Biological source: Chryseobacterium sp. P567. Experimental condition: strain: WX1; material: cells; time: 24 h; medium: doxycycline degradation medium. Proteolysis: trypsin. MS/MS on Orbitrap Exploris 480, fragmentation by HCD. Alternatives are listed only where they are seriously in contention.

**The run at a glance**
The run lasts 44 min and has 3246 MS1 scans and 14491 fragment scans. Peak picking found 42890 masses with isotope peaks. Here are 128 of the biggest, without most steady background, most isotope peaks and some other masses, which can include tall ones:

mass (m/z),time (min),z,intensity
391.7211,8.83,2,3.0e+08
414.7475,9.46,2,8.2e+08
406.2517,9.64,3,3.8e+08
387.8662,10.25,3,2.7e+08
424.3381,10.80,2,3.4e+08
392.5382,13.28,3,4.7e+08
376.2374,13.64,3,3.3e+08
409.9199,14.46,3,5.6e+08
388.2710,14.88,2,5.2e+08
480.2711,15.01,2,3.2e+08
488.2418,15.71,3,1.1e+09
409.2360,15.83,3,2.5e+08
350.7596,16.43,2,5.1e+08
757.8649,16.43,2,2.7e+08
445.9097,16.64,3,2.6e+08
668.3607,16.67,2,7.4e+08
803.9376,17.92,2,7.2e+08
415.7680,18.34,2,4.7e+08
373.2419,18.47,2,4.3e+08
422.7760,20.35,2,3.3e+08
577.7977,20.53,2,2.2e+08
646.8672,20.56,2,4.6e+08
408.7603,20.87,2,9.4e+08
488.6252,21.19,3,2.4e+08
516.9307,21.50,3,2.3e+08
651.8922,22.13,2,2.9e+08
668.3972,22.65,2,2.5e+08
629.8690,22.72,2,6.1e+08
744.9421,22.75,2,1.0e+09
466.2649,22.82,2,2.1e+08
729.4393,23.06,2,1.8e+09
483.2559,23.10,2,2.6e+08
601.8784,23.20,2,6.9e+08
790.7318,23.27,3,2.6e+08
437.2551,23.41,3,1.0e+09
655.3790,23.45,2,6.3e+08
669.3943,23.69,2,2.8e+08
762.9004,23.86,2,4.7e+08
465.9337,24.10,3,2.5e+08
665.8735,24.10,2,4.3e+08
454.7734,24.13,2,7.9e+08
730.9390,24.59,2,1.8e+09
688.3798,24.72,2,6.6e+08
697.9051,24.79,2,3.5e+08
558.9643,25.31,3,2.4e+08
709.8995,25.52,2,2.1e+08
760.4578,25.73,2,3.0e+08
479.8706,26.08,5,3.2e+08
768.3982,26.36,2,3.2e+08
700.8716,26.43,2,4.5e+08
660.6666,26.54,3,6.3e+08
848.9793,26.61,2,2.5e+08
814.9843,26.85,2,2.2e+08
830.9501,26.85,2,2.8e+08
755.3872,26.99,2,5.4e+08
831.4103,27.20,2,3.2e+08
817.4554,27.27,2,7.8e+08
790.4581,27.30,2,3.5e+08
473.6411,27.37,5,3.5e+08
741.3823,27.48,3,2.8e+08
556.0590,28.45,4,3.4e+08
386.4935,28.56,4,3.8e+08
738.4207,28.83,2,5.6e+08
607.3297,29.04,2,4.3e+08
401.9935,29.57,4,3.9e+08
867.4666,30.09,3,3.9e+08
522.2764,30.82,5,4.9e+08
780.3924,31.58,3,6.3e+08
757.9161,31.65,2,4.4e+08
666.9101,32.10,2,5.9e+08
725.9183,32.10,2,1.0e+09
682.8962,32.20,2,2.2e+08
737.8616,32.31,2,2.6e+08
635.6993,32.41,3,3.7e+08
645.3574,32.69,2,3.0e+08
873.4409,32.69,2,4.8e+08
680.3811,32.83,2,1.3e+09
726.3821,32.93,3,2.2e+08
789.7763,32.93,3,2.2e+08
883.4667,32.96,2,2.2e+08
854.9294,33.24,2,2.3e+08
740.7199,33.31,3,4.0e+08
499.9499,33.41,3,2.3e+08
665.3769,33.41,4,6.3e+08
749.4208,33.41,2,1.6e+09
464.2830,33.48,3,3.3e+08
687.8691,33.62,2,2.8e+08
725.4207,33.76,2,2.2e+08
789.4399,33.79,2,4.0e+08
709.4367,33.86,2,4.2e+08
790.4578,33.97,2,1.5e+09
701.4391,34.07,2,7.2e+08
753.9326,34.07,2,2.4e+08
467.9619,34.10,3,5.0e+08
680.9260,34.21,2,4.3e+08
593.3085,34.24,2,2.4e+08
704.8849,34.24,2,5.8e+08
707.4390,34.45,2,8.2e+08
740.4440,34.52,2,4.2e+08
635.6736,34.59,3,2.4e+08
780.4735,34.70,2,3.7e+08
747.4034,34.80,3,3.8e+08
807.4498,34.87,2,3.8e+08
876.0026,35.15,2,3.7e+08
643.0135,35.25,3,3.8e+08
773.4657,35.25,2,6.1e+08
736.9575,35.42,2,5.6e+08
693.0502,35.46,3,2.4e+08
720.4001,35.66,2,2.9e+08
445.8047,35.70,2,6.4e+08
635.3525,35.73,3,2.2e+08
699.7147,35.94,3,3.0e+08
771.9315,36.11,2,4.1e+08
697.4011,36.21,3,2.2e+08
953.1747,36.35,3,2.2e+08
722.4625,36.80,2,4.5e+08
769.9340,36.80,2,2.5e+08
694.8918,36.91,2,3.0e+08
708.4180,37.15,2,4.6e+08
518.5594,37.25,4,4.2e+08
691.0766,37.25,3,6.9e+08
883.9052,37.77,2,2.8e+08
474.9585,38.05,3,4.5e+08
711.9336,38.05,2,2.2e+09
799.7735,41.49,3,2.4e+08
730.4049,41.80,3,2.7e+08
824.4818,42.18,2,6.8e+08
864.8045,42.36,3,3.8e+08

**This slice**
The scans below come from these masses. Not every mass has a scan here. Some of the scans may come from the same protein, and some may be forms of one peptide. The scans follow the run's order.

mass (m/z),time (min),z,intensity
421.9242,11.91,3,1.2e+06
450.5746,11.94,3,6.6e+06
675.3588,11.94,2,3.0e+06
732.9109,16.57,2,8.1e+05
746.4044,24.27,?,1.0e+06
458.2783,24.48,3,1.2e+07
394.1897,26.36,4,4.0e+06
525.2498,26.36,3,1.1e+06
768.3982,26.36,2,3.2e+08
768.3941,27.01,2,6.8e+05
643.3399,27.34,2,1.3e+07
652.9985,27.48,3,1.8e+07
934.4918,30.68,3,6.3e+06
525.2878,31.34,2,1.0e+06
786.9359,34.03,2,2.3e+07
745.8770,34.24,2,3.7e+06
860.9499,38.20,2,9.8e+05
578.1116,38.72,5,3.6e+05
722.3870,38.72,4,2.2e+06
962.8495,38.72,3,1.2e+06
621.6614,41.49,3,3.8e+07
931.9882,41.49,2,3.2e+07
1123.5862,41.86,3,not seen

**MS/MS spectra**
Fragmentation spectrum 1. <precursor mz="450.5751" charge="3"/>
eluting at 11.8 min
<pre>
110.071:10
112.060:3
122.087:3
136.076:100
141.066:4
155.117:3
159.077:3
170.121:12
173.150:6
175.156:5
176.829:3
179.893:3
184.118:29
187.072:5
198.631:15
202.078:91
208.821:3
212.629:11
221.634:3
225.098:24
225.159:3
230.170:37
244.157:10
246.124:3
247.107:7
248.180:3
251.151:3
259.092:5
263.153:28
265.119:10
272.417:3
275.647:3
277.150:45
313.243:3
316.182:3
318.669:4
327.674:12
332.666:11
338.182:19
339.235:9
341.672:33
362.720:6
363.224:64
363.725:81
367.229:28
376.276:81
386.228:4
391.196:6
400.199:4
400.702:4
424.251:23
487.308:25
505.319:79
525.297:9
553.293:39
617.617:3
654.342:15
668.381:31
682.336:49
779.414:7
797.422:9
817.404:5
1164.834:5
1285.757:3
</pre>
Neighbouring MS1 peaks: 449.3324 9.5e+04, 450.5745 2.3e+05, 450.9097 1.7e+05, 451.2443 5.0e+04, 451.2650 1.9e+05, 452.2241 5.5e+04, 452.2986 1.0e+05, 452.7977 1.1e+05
Sequences that fit: {"[TMT6plex]-HGEEYEK[TMT6plex]": "very high, 99%"}
Labelled peaks:
<pre>
110.071:10 = H immonium
112.060:3 = ?
122.087:3 = ?
136.076:100 = Y immonium
141.066:4 = ?
155.117:3 = ?
159.077:3 = int GE-CO
170.121:12 = ?
173.150:6 = ?
175.156:5 = ?
176.829:3 = ?
179.893:3 = ?
184.118:29 = b1²⁺
187.072:5 = int GE
198.631:15 = ?
202.078:91 = ?
208.821:3 = ?
212.629:11 = b2²⁺
221.634:3 = ?
225.098:24 = ?
225.159:3 = ?
230.170:37 = cleaved tag
244.157:10 = y2-H2O²⁺
246.124:3 = ?
247.107:7 = ?
248.180:3 = ?
251.151:3 = ?
259.092:5 = int EE
263.153:28 = ?
265.119:10 = ?
272.417:3 = ?
275.647:3 = ?
277.150:45 = b3²⁺
313.243:3 = ?
316.182:3 = ?
318.669:4 = ?
327.674:12 = ?
332.666:11 = b4-H2O²⁺
338.182:19 = ?
339.235:9 = a1
341.672:33 = b4²⁺
362.720:6 = ?
363.224:64 = ?
363.725:81 = ?
367.229:28 = b1
376.276:81 = y1
386.228:4 = ?
391.196:6 = ?
400.199:4 = ?
400.702:4 = ?
424.251:23 = b2
487.308:25 = y2-H2O
505.319:79 = y2
525.297:9 = a3
553.293:39 = b3
617.617:3 = ?
654.342:15 = a4
668.381:31 = y3
682.336:49 = b4
779.414:7 = y4-H2O
797.422:9 = y4
817.404:5 = ?
1164.834:5 = ?
1285.757:3 = ?
</pre>

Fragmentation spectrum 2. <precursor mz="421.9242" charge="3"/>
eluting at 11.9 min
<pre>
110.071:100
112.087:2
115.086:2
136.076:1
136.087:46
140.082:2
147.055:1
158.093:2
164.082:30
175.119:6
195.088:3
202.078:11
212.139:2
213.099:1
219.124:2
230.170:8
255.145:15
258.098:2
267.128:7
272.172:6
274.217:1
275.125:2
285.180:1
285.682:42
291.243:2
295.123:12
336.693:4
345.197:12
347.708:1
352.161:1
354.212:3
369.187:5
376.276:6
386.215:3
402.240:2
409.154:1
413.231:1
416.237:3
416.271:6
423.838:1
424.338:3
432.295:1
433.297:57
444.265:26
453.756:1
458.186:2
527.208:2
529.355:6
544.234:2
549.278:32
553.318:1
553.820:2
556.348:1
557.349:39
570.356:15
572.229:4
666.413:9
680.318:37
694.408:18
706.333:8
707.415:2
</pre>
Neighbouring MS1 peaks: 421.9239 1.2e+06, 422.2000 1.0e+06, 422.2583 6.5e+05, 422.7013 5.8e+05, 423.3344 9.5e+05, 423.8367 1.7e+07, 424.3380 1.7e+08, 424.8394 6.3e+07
Sequences that fit: {"[TMT6plex]-DVIHHGK[TMT6plex]": "very high, 99%"}
Labelled peaks:
<pre>
110.071:100 = H immonium
112.087:2 = ?
115.086:2 = ?
136.076:1 = ?
136.087:46 = ?
140.082:2 = ?
147.055:1 = ?
158.093:2 = ?
164.082:30 = ?
175.119:6 = ?
195.088:3 = int HG
202.078:11 = ?
212.139:2 = ?
213.099:1 = ?
219.124:2 = ?
230.170:8 = cleaved tag
255.145:15 = ?
258.098:2 = ?
267.128:7 = ?
272.172:6 = ?
274.217:1 = ?
275.125:2 = int HH
285.180:1 = ?
285.682:42 = y3²⁺
291.243:2 = ?
295.123:12 = ?
336.693:4 = ?
345.197:12 = b1
347.708:1 = b4²⁺
352.161:1 = ?
354.212:3 = y4²⁺
369.187:5 = ?
376.276:6 = y1
386.215:3 = ?
402.240:2 = y5-NH3²⁺
409.154:1 = ?
413.231:1 = ?
416.237:3 = b5²⁺
416.271:6 = a2
423.838:1 = ?
424.338:3 = ?
432.295:1 = ?
433.297:57 = y2
444.265:26 = b2
453.756:1 = ?
458.186:2 = ?
527.208:2 = ?
529.355:6 = a3
544.234:2 = ?
549.278:32 = ?
553.318:1 = ?
553.820:2 = ?
556.348:1 = ?
557.349:39 = b3
570.356:15 = y3
572.229:4 = ?
666.413:9 = a4
680.318:37 = ?
694.408:18 = b4
706.333:8 = ?
707.415:2 = y4
</pre>

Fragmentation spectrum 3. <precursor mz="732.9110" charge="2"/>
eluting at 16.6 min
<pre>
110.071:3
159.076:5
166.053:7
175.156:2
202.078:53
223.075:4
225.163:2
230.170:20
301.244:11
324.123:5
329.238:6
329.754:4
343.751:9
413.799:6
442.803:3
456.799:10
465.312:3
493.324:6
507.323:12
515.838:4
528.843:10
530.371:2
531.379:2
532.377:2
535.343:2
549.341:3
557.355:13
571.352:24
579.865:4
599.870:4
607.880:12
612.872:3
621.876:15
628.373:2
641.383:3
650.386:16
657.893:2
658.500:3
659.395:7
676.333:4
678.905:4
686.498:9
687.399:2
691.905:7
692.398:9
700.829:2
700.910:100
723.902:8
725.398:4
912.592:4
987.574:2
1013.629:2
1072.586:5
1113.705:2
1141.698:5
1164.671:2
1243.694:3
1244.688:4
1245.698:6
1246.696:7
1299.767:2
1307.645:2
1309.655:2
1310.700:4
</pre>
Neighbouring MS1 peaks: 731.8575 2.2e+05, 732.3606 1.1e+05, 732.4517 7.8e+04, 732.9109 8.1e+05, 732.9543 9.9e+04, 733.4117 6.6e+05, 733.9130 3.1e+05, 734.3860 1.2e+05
Sequences that fit: {"[TMT6plex]-VK[TMT6plex]PETQTGM[Oxidation]": "very high, 99%"}
Labelled peaks:
<pre>
110.071:3 = ?
159.076:5 = y2-CH4SO
166.053:7 = y1
175.156:2 = ?
202.078:53 = ?
223.075:4 = y2
225.163:2 = ?
230.170:20 = cleaved tag
301.244:11 = a1
324.123:5 = y3
329.238:6 = b1
329.754:4 = ?
343.751:9 = ?
413.799:6 = ?
442.803:3 = ?
456.799:10 = b4²⁺
465.312:3 = ?
493.324:6 = ?
507.323:12 = b5²⁺
515.838:4 = ?
528.843:10 = ?
530.371:2 = ?
531.379:2 = ?
532.377:2 = ?
535.343:2 = ?
549.341:3 = ?
557.355:13 = ?
571.352:24 = b6²⁺
579.865:4 = ?
599.870:4 = ?
607.880:12 = ?
612.872:3 = b7-H2O²⁺
621.876:15 = b7²⁺
628.373:2 = ?
641.383:3 = b8-H2O²⁺
650.386:16 = b8²⁺
657.893:2 = ?
658.500:3 = a2
659.395:7 = ?
676.333:4 = ?
678.905:4 = ?
686.498:9 = b2
687.399:2 = ?
691.905:7 = ?
692.398:9 = ?
700.829:2 = ?
700.910:100 = precursor-CH4SO²⁺
723.902:8 = precursor-H2O²⁺
725.398:4 = ?
912.592:4 = b4
987.574:2 = ?
1013.629:2 = ?
1072.586:5 = y8-CH4SO
1113.705:2 = a6
1141.698:5 = b6
1164.671:2 = ?
1243.694:3 = ?
1244.688:4 = ?
1245.698:6 = ?
1246.696:7 = ?
1299.767:2 = b8
1307.645:2 = ?
1309.655:2 = ?
1310.700:4 = ?
</pre>

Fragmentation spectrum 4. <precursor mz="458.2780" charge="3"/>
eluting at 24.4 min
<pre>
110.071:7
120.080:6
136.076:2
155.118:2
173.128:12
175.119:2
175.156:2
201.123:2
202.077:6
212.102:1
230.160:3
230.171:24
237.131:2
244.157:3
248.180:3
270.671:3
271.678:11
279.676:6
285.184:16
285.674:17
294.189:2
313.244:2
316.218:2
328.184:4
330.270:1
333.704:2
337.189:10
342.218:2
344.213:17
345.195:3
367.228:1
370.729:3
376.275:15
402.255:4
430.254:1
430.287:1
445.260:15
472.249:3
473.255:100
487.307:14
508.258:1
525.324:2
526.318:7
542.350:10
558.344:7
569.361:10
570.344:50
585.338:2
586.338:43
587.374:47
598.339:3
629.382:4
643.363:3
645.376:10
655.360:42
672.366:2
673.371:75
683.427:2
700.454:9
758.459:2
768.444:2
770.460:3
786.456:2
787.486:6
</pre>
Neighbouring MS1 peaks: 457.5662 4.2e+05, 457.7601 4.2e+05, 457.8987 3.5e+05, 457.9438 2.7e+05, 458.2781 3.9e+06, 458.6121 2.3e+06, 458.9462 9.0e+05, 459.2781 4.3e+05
Sequences that fit: {"[TMT6plex]-NEISIQT[Dehydrated]K[TMT6plex]": "high, 90%"}
Labelled peaks:
<pre>
110.071:7 = ?
120.080:6 = ?
136.076:2 = ?
155.118:2 = ?
173.128:12 = int IS-CO
175.119:2 = ?
175.156:2 = ?
201.123:2 = int IS
202.077:6 = ?
212.102:1 = int QT[Dehydrated]
230.160:3 = y2²⁺
230.171:24 = cleaved tag
237.131:2 = ?
244.157:3 = ?
248.180:3 = ?
270.671:3 = ?
271.678:11 = ?
279.676:6 = ?
285.184:16 = y3-H2O²⁺
285.674:17 = y3-NH3²⁺
294.189:2 = y3²⁺
313.244:2 = ?
316.218:2 = a1
328.184:4 = ?
330.270:1 = ?
333.704:2 = ?
337.189:10 = ?
342.218:2 = y4-NH3²⁺
344.213:17 = b1
345.195:3 = ?
367.228:1 = ?
370.729:3 = ?
376.275:15 = y1
402.255:4 = ?
430.254:1 = ?
430.287:1 = ?
445.260:15 = a2
472.249:3 = ?
473.255:100 = b2
487.307:14 = ?
508.258:1 = ?
525.324:2 = ?
526.318:7 = ?
542.350:10 = ?
558.344:7 = a3
569.361:10 = y3-H2O
570.344:50 = y3-NH3
585.338:2 = ?
586.338:43 = b3
587.374:47 = y3
598.339:3 = ?
629.382:4 = ?
643.363:3 = ?
645.376:10 = a4
655.360:42 = b4-H2O
672.366:2 = ?
673.371:75 = b4
683.427:2 = y4-NH3
700.454:9 = y4
758.459:2 = a5
768.444:2 = b5-H2O
770.460:3 = y5-NH3
786.456:2 = b5
787.486:6 = y5
</pre>

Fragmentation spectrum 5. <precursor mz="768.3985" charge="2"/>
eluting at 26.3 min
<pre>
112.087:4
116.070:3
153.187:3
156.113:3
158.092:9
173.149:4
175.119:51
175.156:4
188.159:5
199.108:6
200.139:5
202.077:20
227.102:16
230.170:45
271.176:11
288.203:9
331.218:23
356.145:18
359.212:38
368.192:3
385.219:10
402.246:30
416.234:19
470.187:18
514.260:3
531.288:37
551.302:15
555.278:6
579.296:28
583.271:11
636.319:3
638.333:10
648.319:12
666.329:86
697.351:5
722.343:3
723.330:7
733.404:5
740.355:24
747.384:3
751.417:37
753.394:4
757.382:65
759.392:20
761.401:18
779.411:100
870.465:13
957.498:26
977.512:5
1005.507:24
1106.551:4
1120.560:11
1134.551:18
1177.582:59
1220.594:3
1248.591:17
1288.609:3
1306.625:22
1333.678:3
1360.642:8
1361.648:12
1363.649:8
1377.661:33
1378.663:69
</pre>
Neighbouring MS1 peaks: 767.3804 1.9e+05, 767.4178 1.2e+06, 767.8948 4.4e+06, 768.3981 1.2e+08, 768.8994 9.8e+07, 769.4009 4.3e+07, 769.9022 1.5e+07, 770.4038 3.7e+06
Sequences that fit: {"[TMT6plex]-EGYSIPEENLR": "very high, 99%"}
Labelled peaks:
<pre>
112.087:4 = R-NH3 immonium
116.070:3 = ?
153.187:3 = ?
156.113:3 = ?
158.092:9 = y1-NH3
173.149:4 = ?
175.119:51 = y1
175.156:4 = ?
188.159:5 = ?
199.108:6 = int PE-CO
200.139:5 = ?
202.077:20 = ?
227.102:16 = int PE
230.170:45 = cleaved tag
271.176:11 = y2-NH3
288.203:9 = y2
331.218:23 = a1
356.145:18 = int PEE
359.212:38 = b1
368.192:3 = ?
385.219:10 = y3-NH3
402.246:30 = y3
416.234:19 = b2
470.187:18 = int PEEN
514.260:3 = y4-NH3
531.288:37 = y4
551.302:15 = a3
555.278:6 = ?
579.296:28 = b3
583.271:11 = int PEENL
636.319:3 = ?
638.333:10 = a4
648.319:12 = b4-H2O
666.329:86 = b4
697.351:5 = ?
722.343:3 = ?
723.330:7 = ?
733.404:5 = ?
740.355:24 = y6-NH3
747.384:3 = ?
751.417:37 = a5
753.394:4 = ?
757.382:65 = y6
759.392:20 = precursor-H2O²⁺
761.401:18 = b5-H2O
779.411:100 = b5
870.465:13 = y7
957.498:26 = y8
977.512:5 = a7
1005.507:24 = b7
1106.551:4 = a8
1120.560:11 = y9
1134.551:18 = b8
1177.582:59 = y10
1220.594:3 = a9
1248.591:17 = b9
1288.609:3 = ?
1306.625:22 = ?
1333.678:3 = ?
1360.642:8 = ?
1361.648:12 = ?
1363.649:8 = ?
1377.661:33 = ?
1378.663:69 = ?
</pre>

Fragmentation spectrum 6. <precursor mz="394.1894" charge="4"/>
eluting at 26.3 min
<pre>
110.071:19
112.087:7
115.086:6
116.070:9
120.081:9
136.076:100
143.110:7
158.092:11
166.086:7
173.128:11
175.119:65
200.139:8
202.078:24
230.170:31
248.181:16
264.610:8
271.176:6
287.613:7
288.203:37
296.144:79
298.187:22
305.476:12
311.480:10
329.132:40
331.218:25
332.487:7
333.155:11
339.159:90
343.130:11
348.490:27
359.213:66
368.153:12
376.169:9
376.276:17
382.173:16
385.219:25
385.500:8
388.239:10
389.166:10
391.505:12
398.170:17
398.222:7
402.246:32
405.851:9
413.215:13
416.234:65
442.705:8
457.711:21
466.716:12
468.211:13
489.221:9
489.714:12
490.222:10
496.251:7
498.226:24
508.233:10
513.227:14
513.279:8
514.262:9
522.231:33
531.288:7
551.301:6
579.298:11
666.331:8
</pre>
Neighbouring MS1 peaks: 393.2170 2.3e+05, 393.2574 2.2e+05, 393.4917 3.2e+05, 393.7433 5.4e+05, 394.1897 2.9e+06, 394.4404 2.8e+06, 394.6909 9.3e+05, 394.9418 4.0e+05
Against scan 5, the neutral mass is about 37.95 Da heavier. The peaks in common include scan 5's b1, b2, b3, b4, y1, y2, y3 and y4.
Sequences that fit: {"[TMT6plex]-EGYSIPEENLR, carrying a calcium ion in place of two protons (+37.947 Da) at an undetermined site": "high, 90%"}
Labelled peaks:
<pre>
110.071:19 = ?
112.087:7 = R-NH3 immonium
115.086:6 = ?
116.070:9 = ?
120.081:9 = ?
136.076:100 = Y immonium
143.110:7 = ?
158.092:11 = y1-NH3
166.086:7 = ?
173.128:11 = ?
175.119:65 = y1
200.139:8 = ?
202.078:24 = ?
230.170:31 = cleaved tag
248.181:16 = ?
264.610:8 = ?
271.176:6 = y2-NH3
287.613:7 = ?
288.203:37 = y2
296.144:79 = ?
298.187:22 = ?
305.476:12 = ?
311.480:10 = ?
329.132:40 = ?
331.218:25 = a1
332.487:7 = ?
333.155:11 = ?
339.159:90 = ?
343.130:11 = ?
348.490:27 = ?
359.213:66 = b1
368.153:12 = ?
376.169:9 = ?
376.276:17 = ?
382.173:16 = ?
385.219:25 = y3-NH3
385.500:8 = ?
388.239:10 = a2
389.166:10 = y6-H2O²⁺
391.505:12 = ?
398.170:17 = y6²⁺
398.222:7 = b2-H2O
402.246:32 = y3
405.851:9 = ?
413.215:13 = ?
416.234:65 = b2
442.705:8 = ?
457.711:21 = ?
466.716:12 = ?
468.211:13 = ?
489.221:9 = y8-H2O²⁺
489.714:12 = y8-NH3²⁺
490.222:10 = ?
496.251:7 = ?
498.226:24 = y8²⁺
508.233:10 = ?
513.227:14 = ?
513.279:8 = y4-H2O
514.262:9 = y4-NH3
522.231:33 = ?
531.288:7 = y4
551.301:6 = a3
579.298:11 = b3
666.331:8 = b4
</pre>

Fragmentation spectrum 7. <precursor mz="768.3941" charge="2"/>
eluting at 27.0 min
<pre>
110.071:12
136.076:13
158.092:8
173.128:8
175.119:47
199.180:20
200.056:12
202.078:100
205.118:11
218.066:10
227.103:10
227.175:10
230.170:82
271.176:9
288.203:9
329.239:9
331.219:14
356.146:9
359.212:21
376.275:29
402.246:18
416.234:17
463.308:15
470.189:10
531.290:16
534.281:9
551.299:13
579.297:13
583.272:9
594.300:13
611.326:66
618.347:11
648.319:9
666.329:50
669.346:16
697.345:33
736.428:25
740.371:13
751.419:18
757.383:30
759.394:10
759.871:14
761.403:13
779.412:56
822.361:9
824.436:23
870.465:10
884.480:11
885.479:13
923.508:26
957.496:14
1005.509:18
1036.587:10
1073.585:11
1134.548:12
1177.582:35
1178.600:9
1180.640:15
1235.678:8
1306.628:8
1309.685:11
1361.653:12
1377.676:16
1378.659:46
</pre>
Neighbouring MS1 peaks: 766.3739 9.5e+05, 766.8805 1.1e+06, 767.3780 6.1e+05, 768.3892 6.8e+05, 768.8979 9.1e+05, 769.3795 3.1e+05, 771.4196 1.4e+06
Same precursor as scan 5. Recurring here: that scan's y1, y2, y3, y4, y6, y7, y8 and y10.
Sequences that fit: {"[TMT6plex]-EGYSIPEENLR": "high, 90%"}
Labelled peaks:
<pre>
110.071:12 = ?
136.076:13 = Y immonium
158.092:8 = y1-NH3
173.128:8 = ?
175.119:47 = y1
199.180:20 = ?
200.056:12 = ?
202.078:100 = ?
205.118:11 = ?
218.066:10 = ?
227.103:10 = ?
227.175:10 = ?
230.170:82 = cleaved tag
271.176:9 = y2-NH3
288.203:9 = y2
329.239:9 = ?
331.219:14 = a1
356.146:9 = int PEE
359.212:21 = b1
376.275:29 = ?
402.246:18 = y3
416.234:17 = b2
463.308:15 = ?
470.189:10 = int PEEN
531.290:16 = y4
534.281:9 = ?
551.299:13 = a3
579.297:13 = b3
583.272:9 = int PEENL
594.300:13 = ?
611.326:66 = ?
618.347:11 = ?
648.319:9 = b4-H2O
666.329:50 = b4
669.346:16 = ?
697.345:33 = ?
736.428:25 = ?
740.371:13 = ?
751.419:18 = a5
757.383:30 = y6
759.394:10 = precursor-H2O²⁺
759.871:14 = ?
761.403:13 = b5-H2O
779.412:56 = b5
822.361:9 = ?
824.436:23 = ?
870.465:10 = y7
884.480:11 = ?
885.479:13 = ?
923.508:26 = ?
957.496:14 = y8
1005.509:18 = b7
1036.587:10 = ?
1073.585:11 = ?
1134.548:12 = b8
1177.582:35 = y10
1178.600:9 = ?
1180.640:15 = ?
1235.678:8 = ?
1306.628:8 = ?
1309.685:11 = ?
1361.653:12 = ?
1377.676:16 = ?
1378.659:46 = ?
</pre>

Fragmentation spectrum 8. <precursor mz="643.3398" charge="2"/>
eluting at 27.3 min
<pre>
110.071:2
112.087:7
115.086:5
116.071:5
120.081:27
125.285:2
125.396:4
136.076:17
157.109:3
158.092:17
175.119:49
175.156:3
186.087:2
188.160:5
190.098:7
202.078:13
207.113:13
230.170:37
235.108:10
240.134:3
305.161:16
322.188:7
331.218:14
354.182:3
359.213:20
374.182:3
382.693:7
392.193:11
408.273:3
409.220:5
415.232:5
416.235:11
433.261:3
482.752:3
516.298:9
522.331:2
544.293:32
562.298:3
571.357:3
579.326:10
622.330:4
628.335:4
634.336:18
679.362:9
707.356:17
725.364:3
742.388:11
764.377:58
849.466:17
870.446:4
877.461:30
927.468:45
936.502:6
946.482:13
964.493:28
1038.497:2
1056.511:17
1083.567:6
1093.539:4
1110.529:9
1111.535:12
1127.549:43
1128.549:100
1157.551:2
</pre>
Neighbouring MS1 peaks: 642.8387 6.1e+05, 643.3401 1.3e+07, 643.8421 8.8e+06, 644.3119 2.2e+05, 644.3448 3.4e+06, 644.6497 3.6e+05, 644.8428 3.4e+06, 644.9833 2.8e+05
Sequences that fit: {"[TMT6plex]-EGQYGLSFR": "very high, 99%"}
Labelled peaks:
<pre>
110.071:2 = ?
112.087:7 = R-NH3 immonium
115.086:5 = ?
116.071:5 = ?
120.081:27 = F immonium
125.285:2 = ?
125.396:4 = ?
136.076:17 = Y immonium
157.109:3 = y1-H2O
158.092:17 = y1-NH3
175.119:49 = y1
175.156:3 = ?
186.087:2 = int GQ
188.160:5 = ?
190.098:7 = ?
202.078:13 = ?
207.113:13 = int SF-CO
230.170:37 = cleaved tag
235.108:10 = int SF
240.134:3 = ?
305.161:16 = y2-NH3
322.188:7 = y2
331.218:14 = a1
354.182:3 = ?
359.213:20 = b1
374.182:3 = ?
382.693:7 = ?
392.193:11 = y3-NH3
408.273:3 = ?
409.220:5 = y3
415.232:5 = ?
416.235:11 = b2
433.261:3 = ?
482.752:3 = ?
516.298:9 = a3
522.331:2 = ?
544.293:32 = b3
562.298:3 = y5-NH3
571.357:3 = ?
579.326:10 = y5
622.330:4 = ?
628.335:4 = ?
634.336:18 = precursor-H2O²⁺
679.362:9 = a4
707.356:17 = b4
725.364:3 = y6-NH3
742.388:11 = y6
764.377:58 = b5
849.466:17 = a6
870.446:4 = y7
877.461:30 = b6
927.468:45 = y8
936.502:6 = a7
946.482:13 = b7-H2O
964.493:28 = b7
1038.497:2 = ?
1056.511:17 = ?
1083.567:6 = ?
1093.539:4 = ?
1110.529:9 = ?
1111.535:12 = ?
1127.549:43 = ?
1128.549:100 = ?
1157.551:2 = ?
</pre>

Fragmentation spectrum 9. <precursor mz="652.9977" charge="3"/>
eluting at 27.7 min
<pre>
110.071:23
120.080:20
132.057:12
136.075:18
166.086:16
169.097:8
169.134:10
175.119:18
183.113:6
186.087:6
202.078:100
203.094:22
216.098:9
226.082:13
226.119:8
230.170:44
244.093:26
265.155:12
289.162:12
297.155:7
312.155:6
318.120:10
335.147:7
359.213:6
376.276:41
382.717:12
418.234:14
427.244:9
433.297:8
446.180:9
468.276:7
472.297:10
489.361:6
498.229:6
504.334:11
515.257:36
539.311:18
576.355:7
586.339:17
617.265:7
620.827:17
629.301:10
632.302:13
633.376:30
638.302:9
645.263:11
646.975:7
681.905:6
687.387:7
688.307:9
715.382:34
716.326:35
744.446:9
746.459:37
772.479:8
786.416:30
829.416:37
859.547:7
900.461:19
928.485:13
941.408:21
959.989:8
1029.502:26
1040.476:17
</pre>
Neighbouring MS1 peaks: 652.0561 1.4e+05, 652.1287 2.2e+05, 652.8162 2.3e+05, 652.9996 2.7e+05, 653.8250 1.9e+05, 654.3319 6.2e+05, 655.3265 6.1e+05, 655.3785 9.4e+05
Sequences that fit: {"[TMT6plex]-ELNEANEVLSNPENR": "very high, 99%"}
Labelled peaks:
<pre>
110.071:23 = ?
120.080:20 = ?
132.057:12 = ?
136.075:18 = ?
166.086:16 = ?
169.097:8 = ?
169.134:10 = ?
175.119:18 = y1
183.113:6 = ?
186.087:6 = ?
202.078:100 = ?
203.094:22 = ?
216.098:9 = ?
226.082:13 = ?
226.119:8 = ?
230.170:44 = cleaved tag
244.093:26 = ?
265.155:12 = ?
289.162:12 = y2
297.155:7 = ?
312.155:6 = ?
318.120:10 = ?
335.147:7 = ?
359.213:6 = b1
376.276:41 = ?
382.717:12 = ?
418.234:14 = ?
427.244:9 = ?
433.297:8 = ?
446.180:9 = ?
468.276:7 = ?
472.297:10 = b2
489.361:6 = ?
498.229:6 = y4-NH3
504.334:11 = ?
515.257:36 = y4
539.311:18 = ?
576.355:7 = ?
586.339:17 = b3
617.265:7 = ?
620.827:17 = ?
629.301:10 = y5
632.302:13 = ?
633.376:30 = ?
638.302:9 = ?
645.263:11 = ?
646.975:7 = ?
681.905:6 = ?
687.387:7 = a4
688.307:9 = ?
715.382:34 = b4
716.326:35 = y6
744.446:9 = ?
746.459:37 = ?
772.479:8 = ?
786.416:30 = b5
829.416:37 = y7
859.547:7 = ?
900.461:19 = b6
928.485:13 = y8
941.408:21 = ?
959.989:8 = ?
1029.502:26 = b7
1040.476:17 = ?
</pre>

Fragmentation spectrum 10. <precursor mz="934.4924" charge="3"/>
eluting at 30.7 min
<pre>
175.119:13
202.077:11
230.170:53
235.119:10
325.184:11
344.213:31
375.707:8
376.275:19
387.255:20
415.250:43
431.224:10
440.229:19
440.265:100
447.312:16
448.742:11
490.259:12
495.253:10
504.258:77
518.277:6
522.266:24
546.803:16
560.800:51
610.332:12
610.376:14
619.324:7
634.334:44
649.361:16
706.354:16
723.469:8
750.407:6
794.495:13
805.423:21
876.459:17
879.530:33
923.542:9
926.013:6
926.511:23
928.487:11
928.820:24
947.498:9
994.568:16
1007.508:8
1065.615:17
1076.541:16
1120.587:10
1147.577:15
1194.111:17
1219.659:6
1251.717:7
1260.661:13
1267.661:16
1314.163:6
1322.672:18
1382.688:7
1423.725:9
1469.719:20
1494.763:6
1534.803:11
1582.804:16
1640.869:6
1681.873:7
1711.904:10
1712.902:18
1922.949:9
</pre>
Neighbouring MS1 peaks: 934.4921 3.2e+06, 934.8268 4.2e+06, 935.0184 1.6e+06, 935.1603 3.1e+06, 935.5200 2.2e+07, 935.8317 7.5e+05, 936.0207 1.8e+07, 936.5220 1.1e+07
Sequences that fit: {"[TMT6plex]-NAPHTEQLVISDSWDK[TMT6plex]PYSR": "very high, 99%"}
Labelled peaks:
<pre>
175.119:13 = y1
202.077:11 = ?
230.170:53 = cleaved tag
235.119:10 = int PH
325.184:11 = b4²⁺
344.213:31 = b1
375.707:8 = b5²⁺
376.275:19 = ?
387.255:20 = a2
415.250:43 = b2
431.224:10 = b6-H2O²⁺
440.229:19 = b6²⁺
440.265:100 = y5²⁺
447.312:16 = ?
448.742:11 = ?
490.259:12 = ?
495.253:10 = b7-H2O²⁺
504.258:77 = b7²⁺
518.277:6 = ?
522.266:24 = y4
546.803:16 = ?
560.800:51 = b8²⁺
610.332:12 = b9²⁺
610.376:14 = ?
619.324:7 = ?
634.334:44 = y8²⁺
649.361:16 = b4
706.354:16 = int PHTEQL
723.469:8 = ?
750.407:6 = b5
794.495:13 = ?
805.423:21 = ?
876.459:17 = ?
879.530:33 = y5
923.542:9 = ?
926.013:6 = ?
926.511:23 = ?
928.487:11 = precursor-H2O³⁺
928.820:24 = precursor-NH3³⁺
947.498:9 = ?
994.568:16 = ?
1007.508:8 = b7
1065.615:17 = ?
1076.541:16 = ?
1120.587:10 = b8
1147.577:15 = ?
1194.111:17 = y18²⁺
1219.659:6 = b9
1251.717:7 = ?
1260.661:13 = ?
1267.661:16 = y8
1314.163:6 = ?
1322.672:18 = ?
1382.688:7 = y9
1423.725:9 = ?
1469.719:20 = y10
1494.763:6 = ?
1534.803:11 = b12
1582.804:16 = y11
1640.869:6 = ?
1681.873:7 = y12
1711.904:10 = ?
1712.902:18 = ?
1922.949:9 = b15
</pre>

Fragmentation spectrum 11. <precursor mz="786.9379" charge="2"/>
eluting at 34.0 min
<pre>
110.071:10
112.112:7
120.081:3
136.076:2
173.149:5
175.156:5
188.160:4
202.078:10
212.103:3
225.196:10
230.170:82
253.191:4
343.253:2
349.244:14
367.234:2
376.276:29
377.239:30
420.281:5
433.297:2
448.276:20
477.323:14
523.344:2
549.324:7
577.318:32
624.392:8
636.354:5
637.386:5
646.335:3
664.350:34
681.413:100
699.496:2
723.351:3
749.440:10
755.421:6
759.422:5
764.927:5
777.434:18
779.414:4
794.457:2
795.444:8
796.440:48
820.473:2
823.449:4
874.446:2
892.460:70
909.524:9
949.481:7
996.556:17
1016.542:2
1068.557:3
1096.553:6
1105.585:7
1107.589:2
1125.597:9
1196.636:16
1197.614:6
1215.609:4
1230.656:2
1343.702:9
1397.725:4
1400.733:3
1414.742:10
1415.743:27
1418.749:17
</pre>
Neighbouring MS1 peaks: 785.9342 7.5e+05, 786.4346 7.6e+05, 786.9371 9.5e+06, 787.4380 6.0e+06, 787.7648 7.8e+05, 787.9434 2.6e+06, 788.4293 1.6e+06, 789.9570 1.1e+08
Sequences that fit: {"[TMT6plex]-FAESLN[Deamidated]GFTK[TMT6plex]": "very high, 99%"}
Labelled peaks:
<pre>
110.071:10 = ?
112.112:7 = ?
120.081:3 = F immonium
136.076:2 = ?
173.149:5 = ?
175.156:5 = ?
188.160:4 = ?
202.078:10 = ?
212.103:3 = ?
225.196:10 = ?
230.170:82 = cleaved tag
253.191:4 = ?
343.253:2 = ?
349.244:14 = a1
367.234:2 = ?
376.276:29 = y1
377.239:30 = b1
420.281:5 = a2
433.297:2 = ?
448.276:20 = b2
477.323:14 = y2
523.344:2 = ?
549.324:7 = a3
577.318:32 = b3
624.392:8 = y3
636.354:5 = a4
637.386:5 = ?
646.335:3 = b4-H2O
664.350:34 = b4
681.413:100 = y4
699.496:2 = ?
723.351:3 = ?
749.440:10 = a5
755.421:6 = ?
759.422:5 = b5-H2O
764.927:5 = ?
777.434:18 = b5
779.414:4 = y5-NH3
794.457:2 = ?
795.444:8 = ?
796.440:48 = y5
820.473:2 = ?
823.449:4 = ?
874.446:2 = b6-H2O
892.460:70 = b6
909.524:9 = y6
949.481:7 = b7
996.556:17 = y7
1016.542:2 = ?
1068.557:3 = a8
1096.553:6 = b8
1105.585:7 = ?
1107.589:2 = y8-H2O
1125.597:9 = y8
1196.636:16 = y9
1197.614:6 = ?
1215.609:4 = ?
1230.656:2 = ?
1343.702:9 = ?
1397.725:4 = ?
1400.733:3 = ?
1414.742:10 = ?
1415.743:27 = ?
1418.749:17 = ?
</pre>

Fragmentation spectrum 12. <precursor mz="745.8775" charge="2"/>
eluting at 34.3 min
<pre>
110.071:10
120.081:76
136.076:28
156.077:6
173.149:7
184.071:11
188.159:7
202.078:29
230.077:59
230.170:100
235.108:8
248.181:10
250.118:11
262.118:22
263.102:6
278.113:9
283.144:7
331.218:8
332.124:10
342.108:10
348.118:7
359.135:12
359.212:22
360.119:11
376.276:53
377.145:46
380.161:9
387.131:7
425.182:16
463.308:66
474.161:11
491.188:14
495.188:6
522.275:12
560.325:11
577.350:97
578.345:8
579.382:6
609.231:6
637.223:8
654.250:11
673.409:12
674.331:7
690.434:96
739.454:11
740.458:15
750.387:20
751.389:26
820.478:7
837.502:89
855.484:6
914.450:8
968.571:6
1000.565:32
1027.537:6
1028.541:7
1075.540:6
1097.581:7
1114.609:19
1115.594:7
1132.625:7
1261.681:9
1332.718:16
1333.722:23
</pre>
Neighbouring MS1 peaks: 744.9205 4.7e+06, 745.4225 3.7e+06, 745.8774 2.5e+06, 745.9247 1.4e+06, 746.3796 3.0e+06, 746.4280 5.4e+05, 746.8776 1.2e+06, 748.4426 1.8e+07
Sequences that fit: {"NDFNYFLNSK[TMT6plex]": "very high, 99%"}
Labelled peaks:
<pre>
110.071:10 = ?
120.081:76 = F immonium
136.076:28 = Y immonium
156.077:6 = ?
173.149:7 = ?
184.071:11 = ?
188.159:7 = ?
202.078:29 = ?
230.077:59 = b2
230.170:100 = cleaved tag
235.108:8 = int DF-CO
248.181:10 = ?
250.118:11 = int NY-CO
262.118:22 = int FN
263.102:6 = int DF
278.113:9 = int NY
283.144:7 = ?
331.218:8 = ?
332.124:10 = ?
342.108:10 = ?
348.118:7 = ?
359.135:12 = b3-H2O
359.212:22 = ?
360.119:11 = b3-NH3
376.276:53 = y1
377.145:46 = b3
380.161:9 = ?
387.131:7 = ?
425.182:16 = int FNY
463.308:66 = y2
474.161:11 = b4-NH3
491.188:14 = b4
495.188:6 = ?
522.275:12 = ?
560.325:11 = y3-NH3
577.350:97 = y3
578.345:8 = ?
579.382:6 = ?
609.231:6 = ?
637.223:8 = b5-NH3
654.250:11 = b5
673.409:12 = y4-NH3
674.331:7 = ?
690.434:96 = y4
739.454:11 = ?
740.458:15 = ?
750.387:20 = ?
751.389:26 = ?
820.478:7 = y5-NH3
837.502:89 = y5
855.484:6 = ?
914.450:8 = ?
968.571:6 = ?
1000.565:32 = y6
1027.537:6 = ?
1028.541:7 = ?
1075.540:6 = ?
1097.581:7 = y7-NH3
1114.609:19 = y7
1115.594:7 = ?
1132.625:7 = ?
1261.681:9 = y8
1332.718:16 = ?
1333.722:23 = ?
</pre>

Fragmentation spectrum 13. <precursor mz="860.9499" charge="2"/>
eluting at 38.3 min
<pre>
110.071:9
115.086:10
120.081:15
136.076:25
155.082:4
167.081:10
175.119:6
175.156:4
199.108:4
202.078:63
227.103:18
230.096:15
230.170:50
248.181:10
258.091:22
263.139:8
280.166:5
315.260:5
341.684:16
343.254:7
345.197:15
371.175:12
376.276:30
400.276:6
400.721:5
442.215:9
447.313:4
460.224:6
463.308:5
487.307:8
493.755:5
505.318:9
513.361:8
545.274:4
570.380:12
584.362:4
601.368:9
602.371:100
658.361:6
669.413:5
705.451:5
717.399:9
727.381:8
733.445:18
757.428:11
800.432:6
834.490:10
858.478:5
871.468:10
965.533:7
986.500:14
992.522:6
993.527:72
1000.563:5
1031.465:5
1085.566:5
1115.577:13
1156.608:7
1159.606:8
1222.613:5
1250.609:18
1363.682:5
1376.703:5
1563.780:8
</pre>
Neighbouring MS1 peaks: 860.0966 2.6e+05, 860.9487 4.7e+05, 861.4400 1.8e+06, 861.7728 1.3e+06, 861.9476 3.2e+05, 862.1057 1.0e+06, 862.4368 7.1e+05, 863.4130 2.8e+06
Compared with scan 12, this peptide measures about 230.14 Da heavier. The peaks in common include that scan's y1, y2 and y6. Moved by the same mass: scan 12's b2 to 460.224.
Sequences that fit: {"[TMT6plex]-N[Deamidated]DFNYFLNSK[TMT6plex]": "moderate, 75%"}
Labelled peaks:
<pre>
110.071:9 = ?
115.086:10 = ?
120.081:15 = F immonium
136.076:25 = Y immonium
155.082:4 = ?
167.081:10 = ?
175.119:6 = ?
175.156:4 = ?
199.108:4 = ?
202.078:63 = ?
227.103:18 = ?
230.096:15 = ?
230.170:50 = cleaved tag
248.181:10 = ?
258.091:22 = ?
263.139:8 = ?
280.166:5 = ?
315.260:5 = ?
341.684:16 = ?
343.254:7 = ?
345.197:15 = b1
371.175:12 = ?
376.276:30 = y1
400.276:6 = ?
400.721:5 = ?
442.215:9 = b2-H2O
447.313:4 = ?
460.224:6 = b2
463.308:5 = y2
487.307:8 = ?
493.755:5 = ?
505.318:9 = ?
513.361:8 = ?
545.274:4 = ?
570.380:12 = ?
584.362:4 = ?
601.368:9 = ?
602.371:100 = ?
658.361:6 = ?
669.413:5 = ?
705.451:5 = ?
717.399:9 = ?
727.381:8 = ?
733.445:18 = ?
757.428:11 = ?
800.432:6 = ?
834.490:10 = ?
858.478:5 = ?
871.468:10 = ?
965.533:7 = ?
986.500:14 = ?
992.522:6 = ?
993.527:72 = ?
1000.563:5 = y6
1031.465:5 = b6
1085.566:5 = ?
1115.577:13 = ?
1156.608:7 = ?
1159.606:8 = ?
1222.613:5 = ?
1250.609:18 = ?
1363.682:5 = ?
1376.703:5 = y9
1563.780:8 = ?
</pre>

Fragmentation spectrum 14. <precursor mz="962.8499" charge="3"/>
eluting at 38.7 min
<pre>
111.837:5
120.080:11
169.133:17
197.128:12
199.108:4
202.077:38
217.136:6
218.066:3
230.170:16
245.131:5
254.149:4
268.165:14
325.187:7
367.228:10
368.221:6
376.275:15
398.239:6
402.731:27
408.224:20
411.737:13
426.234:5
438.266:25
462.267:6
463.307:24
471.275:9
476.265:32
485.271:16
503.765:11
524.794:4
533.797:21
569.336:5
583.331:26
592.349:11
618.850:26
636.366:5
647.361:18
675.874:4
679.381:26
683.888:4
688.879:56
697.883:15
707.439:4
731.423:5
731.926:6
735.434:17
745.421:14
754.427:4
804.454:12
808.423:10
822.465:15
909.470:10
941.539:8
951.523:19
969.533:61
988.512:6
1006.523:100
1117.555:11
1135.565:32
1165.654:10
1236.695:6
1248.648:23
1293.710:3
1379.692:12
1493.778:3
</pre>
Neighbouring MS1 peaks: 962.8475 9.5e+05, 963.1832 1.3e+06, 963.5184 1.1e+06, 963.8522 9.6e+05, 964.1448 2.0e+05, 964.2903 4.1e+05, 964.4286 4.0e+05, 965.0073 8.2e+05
Sequences that fit: {"[TMT6plex]-HAPTVSFPVAGTLMIEPTESESK[TMT6plex]": "very high, 99%"}
Labelled peaks:
<pre>
111.837:5 = ?
120.080:11 = F immonium
169.133:17 = int PV-CO
197.128:12 = int PV
199.108:4 = int PT
202.077:38 = ?
217.136:6 = int LM-CO
218.066:3 = ?
230.170:16 = cleaved tag
245.131:5 = int LM
254.149:4 = ?
268.165:14 = b3²⁺
325.187:7 = int PVAG
367.228:10 = b1
368.221:6 = b5²⁺
376.275:15 = y1
398.239:6 = ?
402.731:27 = b6-H2O²⁺
408.224:20 = ?
411.737:13 = b6²⁺
426.234:5 = int PVAGT
438.266:25 = b2
462.267:6 = ?
463.307:24 = y2
471.275:9 = ?
476.265:32 = b7-H2O²⁺
485.271:16 = b7²⁺
503.765:11 = y7²⁺
524.794:4 = b8-H2O²⁺
533.797:21 = b8²⁺
569.336:5 = ?
583.331:26 = b9²⁺
592.349:11 = y3
618.850:26 = b10²⁺
636.366:5 = b4
647.361:18 = b11²⁺
675.874:4 = ?
679.381:26 = y4
683.888:4 = ?
688.879:56 = b12-H2O²⁺
697.883:15 = b12²⁺
707.439:4 = a5
731.423:5 = ?
731.926:6 = ?
735.434:17 = b5
745.421:14 = b13-H2O²⁺
754.427:4 = b13²⁺
804.454:12 = b6-H2O
808.423:10 = y5
822.465:15 = b6
909.470:10 = y6
941.539:8 = a7
951.523:19 = b7-H2O
969.533:61 = b7
988.512:6 = y7-H2O
1006.523:100 = y7
1117.555:11 = y8-H2O
1135.565:32 = y8
1165.654:10 = b9
1236.695:6 = b10
1248.648:23 = y9
1293.710:3 = b11
1379.692:12 = y10
1493.778:3 = ?
</pre>

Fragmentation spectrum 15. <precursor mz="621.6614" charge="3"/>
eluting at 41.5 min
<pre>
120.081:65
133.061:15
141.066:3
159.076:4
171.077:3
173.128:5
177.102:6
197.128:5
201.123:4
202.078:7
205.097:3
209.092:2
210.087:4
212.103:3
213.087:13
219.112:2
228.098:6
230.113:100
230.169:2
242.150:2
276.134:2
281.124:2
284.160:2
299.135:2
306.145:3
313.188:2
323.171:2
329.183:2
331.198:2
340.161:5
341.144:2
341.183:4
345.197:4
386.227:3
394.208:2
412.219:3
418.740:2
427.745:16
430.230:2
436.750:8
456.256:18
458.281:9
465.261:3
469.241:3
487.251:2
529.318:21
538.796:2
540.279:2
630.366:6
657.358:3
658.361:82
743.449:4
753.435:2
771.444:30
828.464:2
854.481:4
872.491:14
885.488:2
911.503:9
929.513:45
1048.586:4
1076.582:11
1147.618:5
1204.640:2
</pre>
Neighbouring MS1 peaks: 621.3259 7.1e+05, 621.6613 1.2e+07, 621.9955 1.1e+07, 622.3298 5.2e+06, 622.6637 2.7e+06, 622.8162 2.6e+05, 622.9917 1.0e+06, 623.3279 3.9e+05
Sequences that fit: {"[TMT6plex]-DLAEITGFAGTSLQPN": "very high, 99%"}
Labelled peaks:
<pre>
120.081:65 = F immonium
133.061:15 = y1
141.066:3 = int TG-H2O
159.076:4 = int TG
171.077:3 = ?
173.128:5 = int SL-CO
177.102:6 = int GF-CO
197.128:5 = ?
201.123:4 = int SL
202.078:7 = ?
205.097:3 = int GF
209.092:2 = ?
210.087:4 = ?
212.103:3 = y2-H2O
213.087:13 = y2-NH3
219.112:2 = int FA
228.098:6 = ?
230.113:100 = y2
230.169:2 = cleaved tag
242.150:2 = int LQ
276.134:2 = int GFA
281.124:2 = ?
284.160:2 = ?
299.135:2 = ?
306.145:3 = int TGF
313.188:2 = ?
323.171:2 = ?
329.183:2 = int SLQ
331.198:2 = ?
340.161:5 = y3-H2O
341.144:2 = y3-NH3
341.183:4 = ?
345.197:4 = b1
386.227:3 = ?
394.208:2 = ?
412.219:3 = ?
418.740:2 = ?
427.745:16 = ?
430.230:2 = int TSLQ
436.750:8 = ?
456.256:18 = ?
458.281:9 = b2
465.261:3 = ?
469.241:3 = ?
487.251:2 = ?
529.318:21 = b3
538.796:2 = ?
540.279:2 = y5-H2O
630.366:6 = a4
657.358:3 = ?
658.361:82 = b4
743.449:4 = a5
753.435:2 = b5-H2O
771.444:30 = b5
828.464:2 = ?
854.481:4 = b6-H2O
872.491:14 = b6
885.488:2 = ?
911.503:9 = b7-H2O
929.513:45 = b7
1048.586:4 = a8
1076.582:11 = b8
1147.618:5 = b9
1204.640:2 = b10
</pre>

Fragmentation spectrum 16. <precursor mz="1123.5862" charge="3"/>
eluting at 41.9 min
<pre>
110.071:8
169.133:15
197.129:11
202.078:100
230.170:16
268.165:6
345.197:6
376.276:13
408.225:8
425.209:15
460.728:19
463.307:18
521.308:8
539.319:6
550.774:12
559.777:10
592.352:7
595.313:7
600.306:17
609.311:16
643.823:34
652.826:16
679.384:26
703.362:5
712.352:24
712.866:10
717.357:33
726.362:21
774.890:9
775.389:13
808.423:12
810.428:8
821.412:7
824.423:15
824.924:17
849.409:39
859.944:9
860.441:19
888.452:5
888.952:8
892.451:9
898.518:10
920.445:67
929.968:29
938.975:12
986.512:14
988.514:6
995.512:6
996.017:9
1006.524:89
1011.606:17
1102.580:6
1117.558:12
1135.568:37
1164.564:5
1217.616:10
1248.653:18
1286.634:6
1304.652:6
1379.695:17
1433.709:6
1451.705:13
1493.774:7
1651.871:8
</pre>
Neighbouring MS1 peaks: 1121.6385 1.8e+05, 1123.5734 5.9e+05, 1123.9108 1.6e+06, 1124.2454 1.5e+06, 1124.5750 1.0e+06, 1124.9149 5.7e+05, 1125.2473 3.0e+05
Against scan 14, this peptide measures about 482.21 Da heavier. The peaks in common include that scan's y2, y3, y4, y5, y7, y8, y9 and y10. Moved by the same mass, divided by the ion's charge: scan 14's b5 to 1217.616 (b9 here), b5²⁺ to 609.311 (b9²⁺ here), b6 to 1304.652 (b10 here), b6²⁺ to 652.826 (b10²⁺ here), b7²⁺ to 726.362 (b11²⁺ here).
Sequences that fit: {"[TMT6plex]-DYGFHAPTVSFPVAGTLMIEPTESESK[TMT6plex]": "high, 90%"}
Labelled peaks:
<pre>
110.071:8 = H immonium
169.133:15 = int PV-CO
197.129:11 = int PV
202.078:100 = ?
230.170:16 = cleaved tag
268.165:6 = int PVA
345.197:6 = b1
376.276:13 = y1
408.225:8 = ?
425.209:15 = b5²⁺
460.728:19 = b6²⁺
463.307:18 = y2
521.308:8 = ?
539.319:6 = int PVAGTL
550.774:12 = b8-H2O²⁺
559.777:10 = b8²⁺
592.352:7 = y3
595.313:7 = ?
600.306:17 = b9-H2O²⁺
609.311:16 = b9²⁺
643.823:34 = b10-H2O²⁺
652.826:16 = b10²⁺
679.384:26 = y4
703.362:5 = ?
712.352:24 = b4
712.866:10 = ?
717.357:33 = b11-H2O²⁺
726.362:21 = b11²⁺
774.890:9 = b12²⁺
775.389:13 = b12²⁺ isotope
808.423:12 = y5
810.428:8 = ?
821.412:7 = a5
824.423:15 = b13²⁺
824.924:17 = b13²⁺ isotope
849.409:39 = b5
859.944:9 = b14²⁺
860.441:19 = ?
888.452:5 = b15²⁺
888.952:8 = b15²⁺ isotope
892.451:9 = y6-NH3
898.518:10 = ?
920.445:67 = b6
929.968:29 = b16-H2O²⁺
938.975:12 = b16²⁺
986.512:14 = b17-H2O²⁺
988.514:6 = y7-H2O
995.512:6 = b17²⁺
996.017:9 = b17²⁺ isotope
1006.524:89 = y7
1011.606:17 = ?
1102.580:6 = ?
1117.558:12 = ?
1135.568:37 = y8
1164.564:5 = ?
1217.616:10 = b9
1248.653:18 = y9
1286.634:6 = b10-H2O
1304.652:6 = b10
1379.695:17 = y10
1433.709:6 = b11-H2O
1451.705:13 = b11
1493.774:7 = ?
1651.871:8 = ?
</pre>

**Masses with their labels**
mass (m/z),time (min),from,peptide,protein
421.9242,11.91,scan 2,[TMT6plex]-DVIHHGK[TMT6plex],Alpha-amlyase (A0A411DLZ1)
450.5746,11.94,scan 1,[TMT6plex]-HGEEYEK[TMT6plex],J domain-containing protein (A0A411DJ72)
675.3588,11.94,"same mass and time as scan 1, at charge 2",[TMT6plex]-HGEEYEK[TMT6plex],J domain-containing protein (A0A411DJ72)
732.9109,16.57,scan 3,[TMT6plex]-VK[TMT6plex]PETQTGM[Oxidation],J domain-containing protein (A0A411DJ72)
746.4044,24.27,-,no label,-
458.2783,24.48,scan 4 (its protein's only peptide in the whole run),[TMT6plex]-NEISIQT[Dehydrated]K[TMT6plex],PspC domain-containing protein (A0AAD0YTD3) (rests on one peptide)
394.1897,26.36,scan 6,"[TMT6plex]-EGYSIPEENLR and a calcium ion in place of two protons (+37.947 Da), position not fixed by the fragments",gcvP
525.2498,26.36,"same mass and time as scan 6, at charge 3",[TMT6plex]-EGYSIPEENLR with a calcium ion in place of two protons (+37.947 Da) (unlocalised),gcvP
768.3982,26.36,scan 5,[TMT6plex]-EGYSIPEENLR,gcvP
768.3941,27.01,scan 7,[TMT6plex]-EGYSIPEENLR,gcvP
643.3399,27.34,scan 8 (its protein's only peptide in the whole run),[TMT6plex]-EGQYGLSFR,Spore protein YkvP/CgeB glycosyl transferase-like domain-containing protein (A0A411DHW5) (rests on one peptide)
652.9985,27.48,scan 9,[TMT6plex]-ELNEANEVLSNPENR,J domain-containing protein (A0A411DJ72)
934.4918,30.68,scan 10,[TMT6plex]-NAPHTEQLVISDSWDK[TMT6plex]PYSR,gcvP
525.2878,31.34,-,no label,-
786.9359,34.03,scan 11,[TMT6plex]-FAESLN[Deamidated]GFTK[TMT6plex],Alpha-amlyase (A0A411DLZ1)
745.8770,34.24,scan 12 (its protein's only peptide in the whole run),NDFNYFLNSK[TMT6plex],TonB-dependent receptor (A0A411DJE1) (rests on one peptide)
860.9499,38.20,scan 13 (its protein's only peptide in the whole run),[TMT6plex]-N[Deamidated]DFNYFLNSK[TMT6plex] (uncertain),"TonB-dependent receptor (A0A411DJE1), if the peptide is right (rests on one peptide)"
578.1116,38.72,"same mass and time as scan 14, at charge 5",[TMT6plex]-HAPTVSFPVAGTLMIEPTESESK[TMT6plex],gcvP
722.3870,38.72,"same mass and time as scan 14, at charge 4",[TMT6plex]-HAPTVSFPVAGTLMIEPTESESK[TMT6plex],gcvP
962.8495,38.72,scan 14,[TMT6plex]-HAPTVSFPVAGTLMIEPTESESK[TMT6plex],gcvP
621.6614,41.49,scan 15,[TMT6plex]-DLAEITGFAGTSLQPN,gcvP
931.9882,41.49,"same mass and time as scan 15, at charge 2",[TMT6plex]-DLAEITGFAGTSLQPN,gcvP
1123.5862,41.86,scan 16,[TMT6plex]-DYGFHAPTVSFPVAGTLMIEPTESESK[TMT6plex],gcvP

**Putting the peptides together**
- Scans 1, 3 and 9: 3 peptides of J domain-containing protein (EU348_04165, A0A411DJ72, Chryseobacterium indologenes). These scans cover residues 49-63, 75-81 and 249-257 of its 304 residues.
- Scans 2 and 11: 2 peptides of Alpha-amlyase (EU348_09385, A0A411DLZ1, Chryseobacterium indologenes). These scans cover residues 534-540 and 580-589 of its 619 residues.
- Scans 5, 6, 7, 10, 14, 15 and 16: 5 peptides of glycine dehydrogenase (aminomethyl-transferring) (gcvP, A0A411DL98, Chryseobacterium indologenes). These scans cover residues 453-463, 549-564, 831-857 and 891-910 of its 952 residues.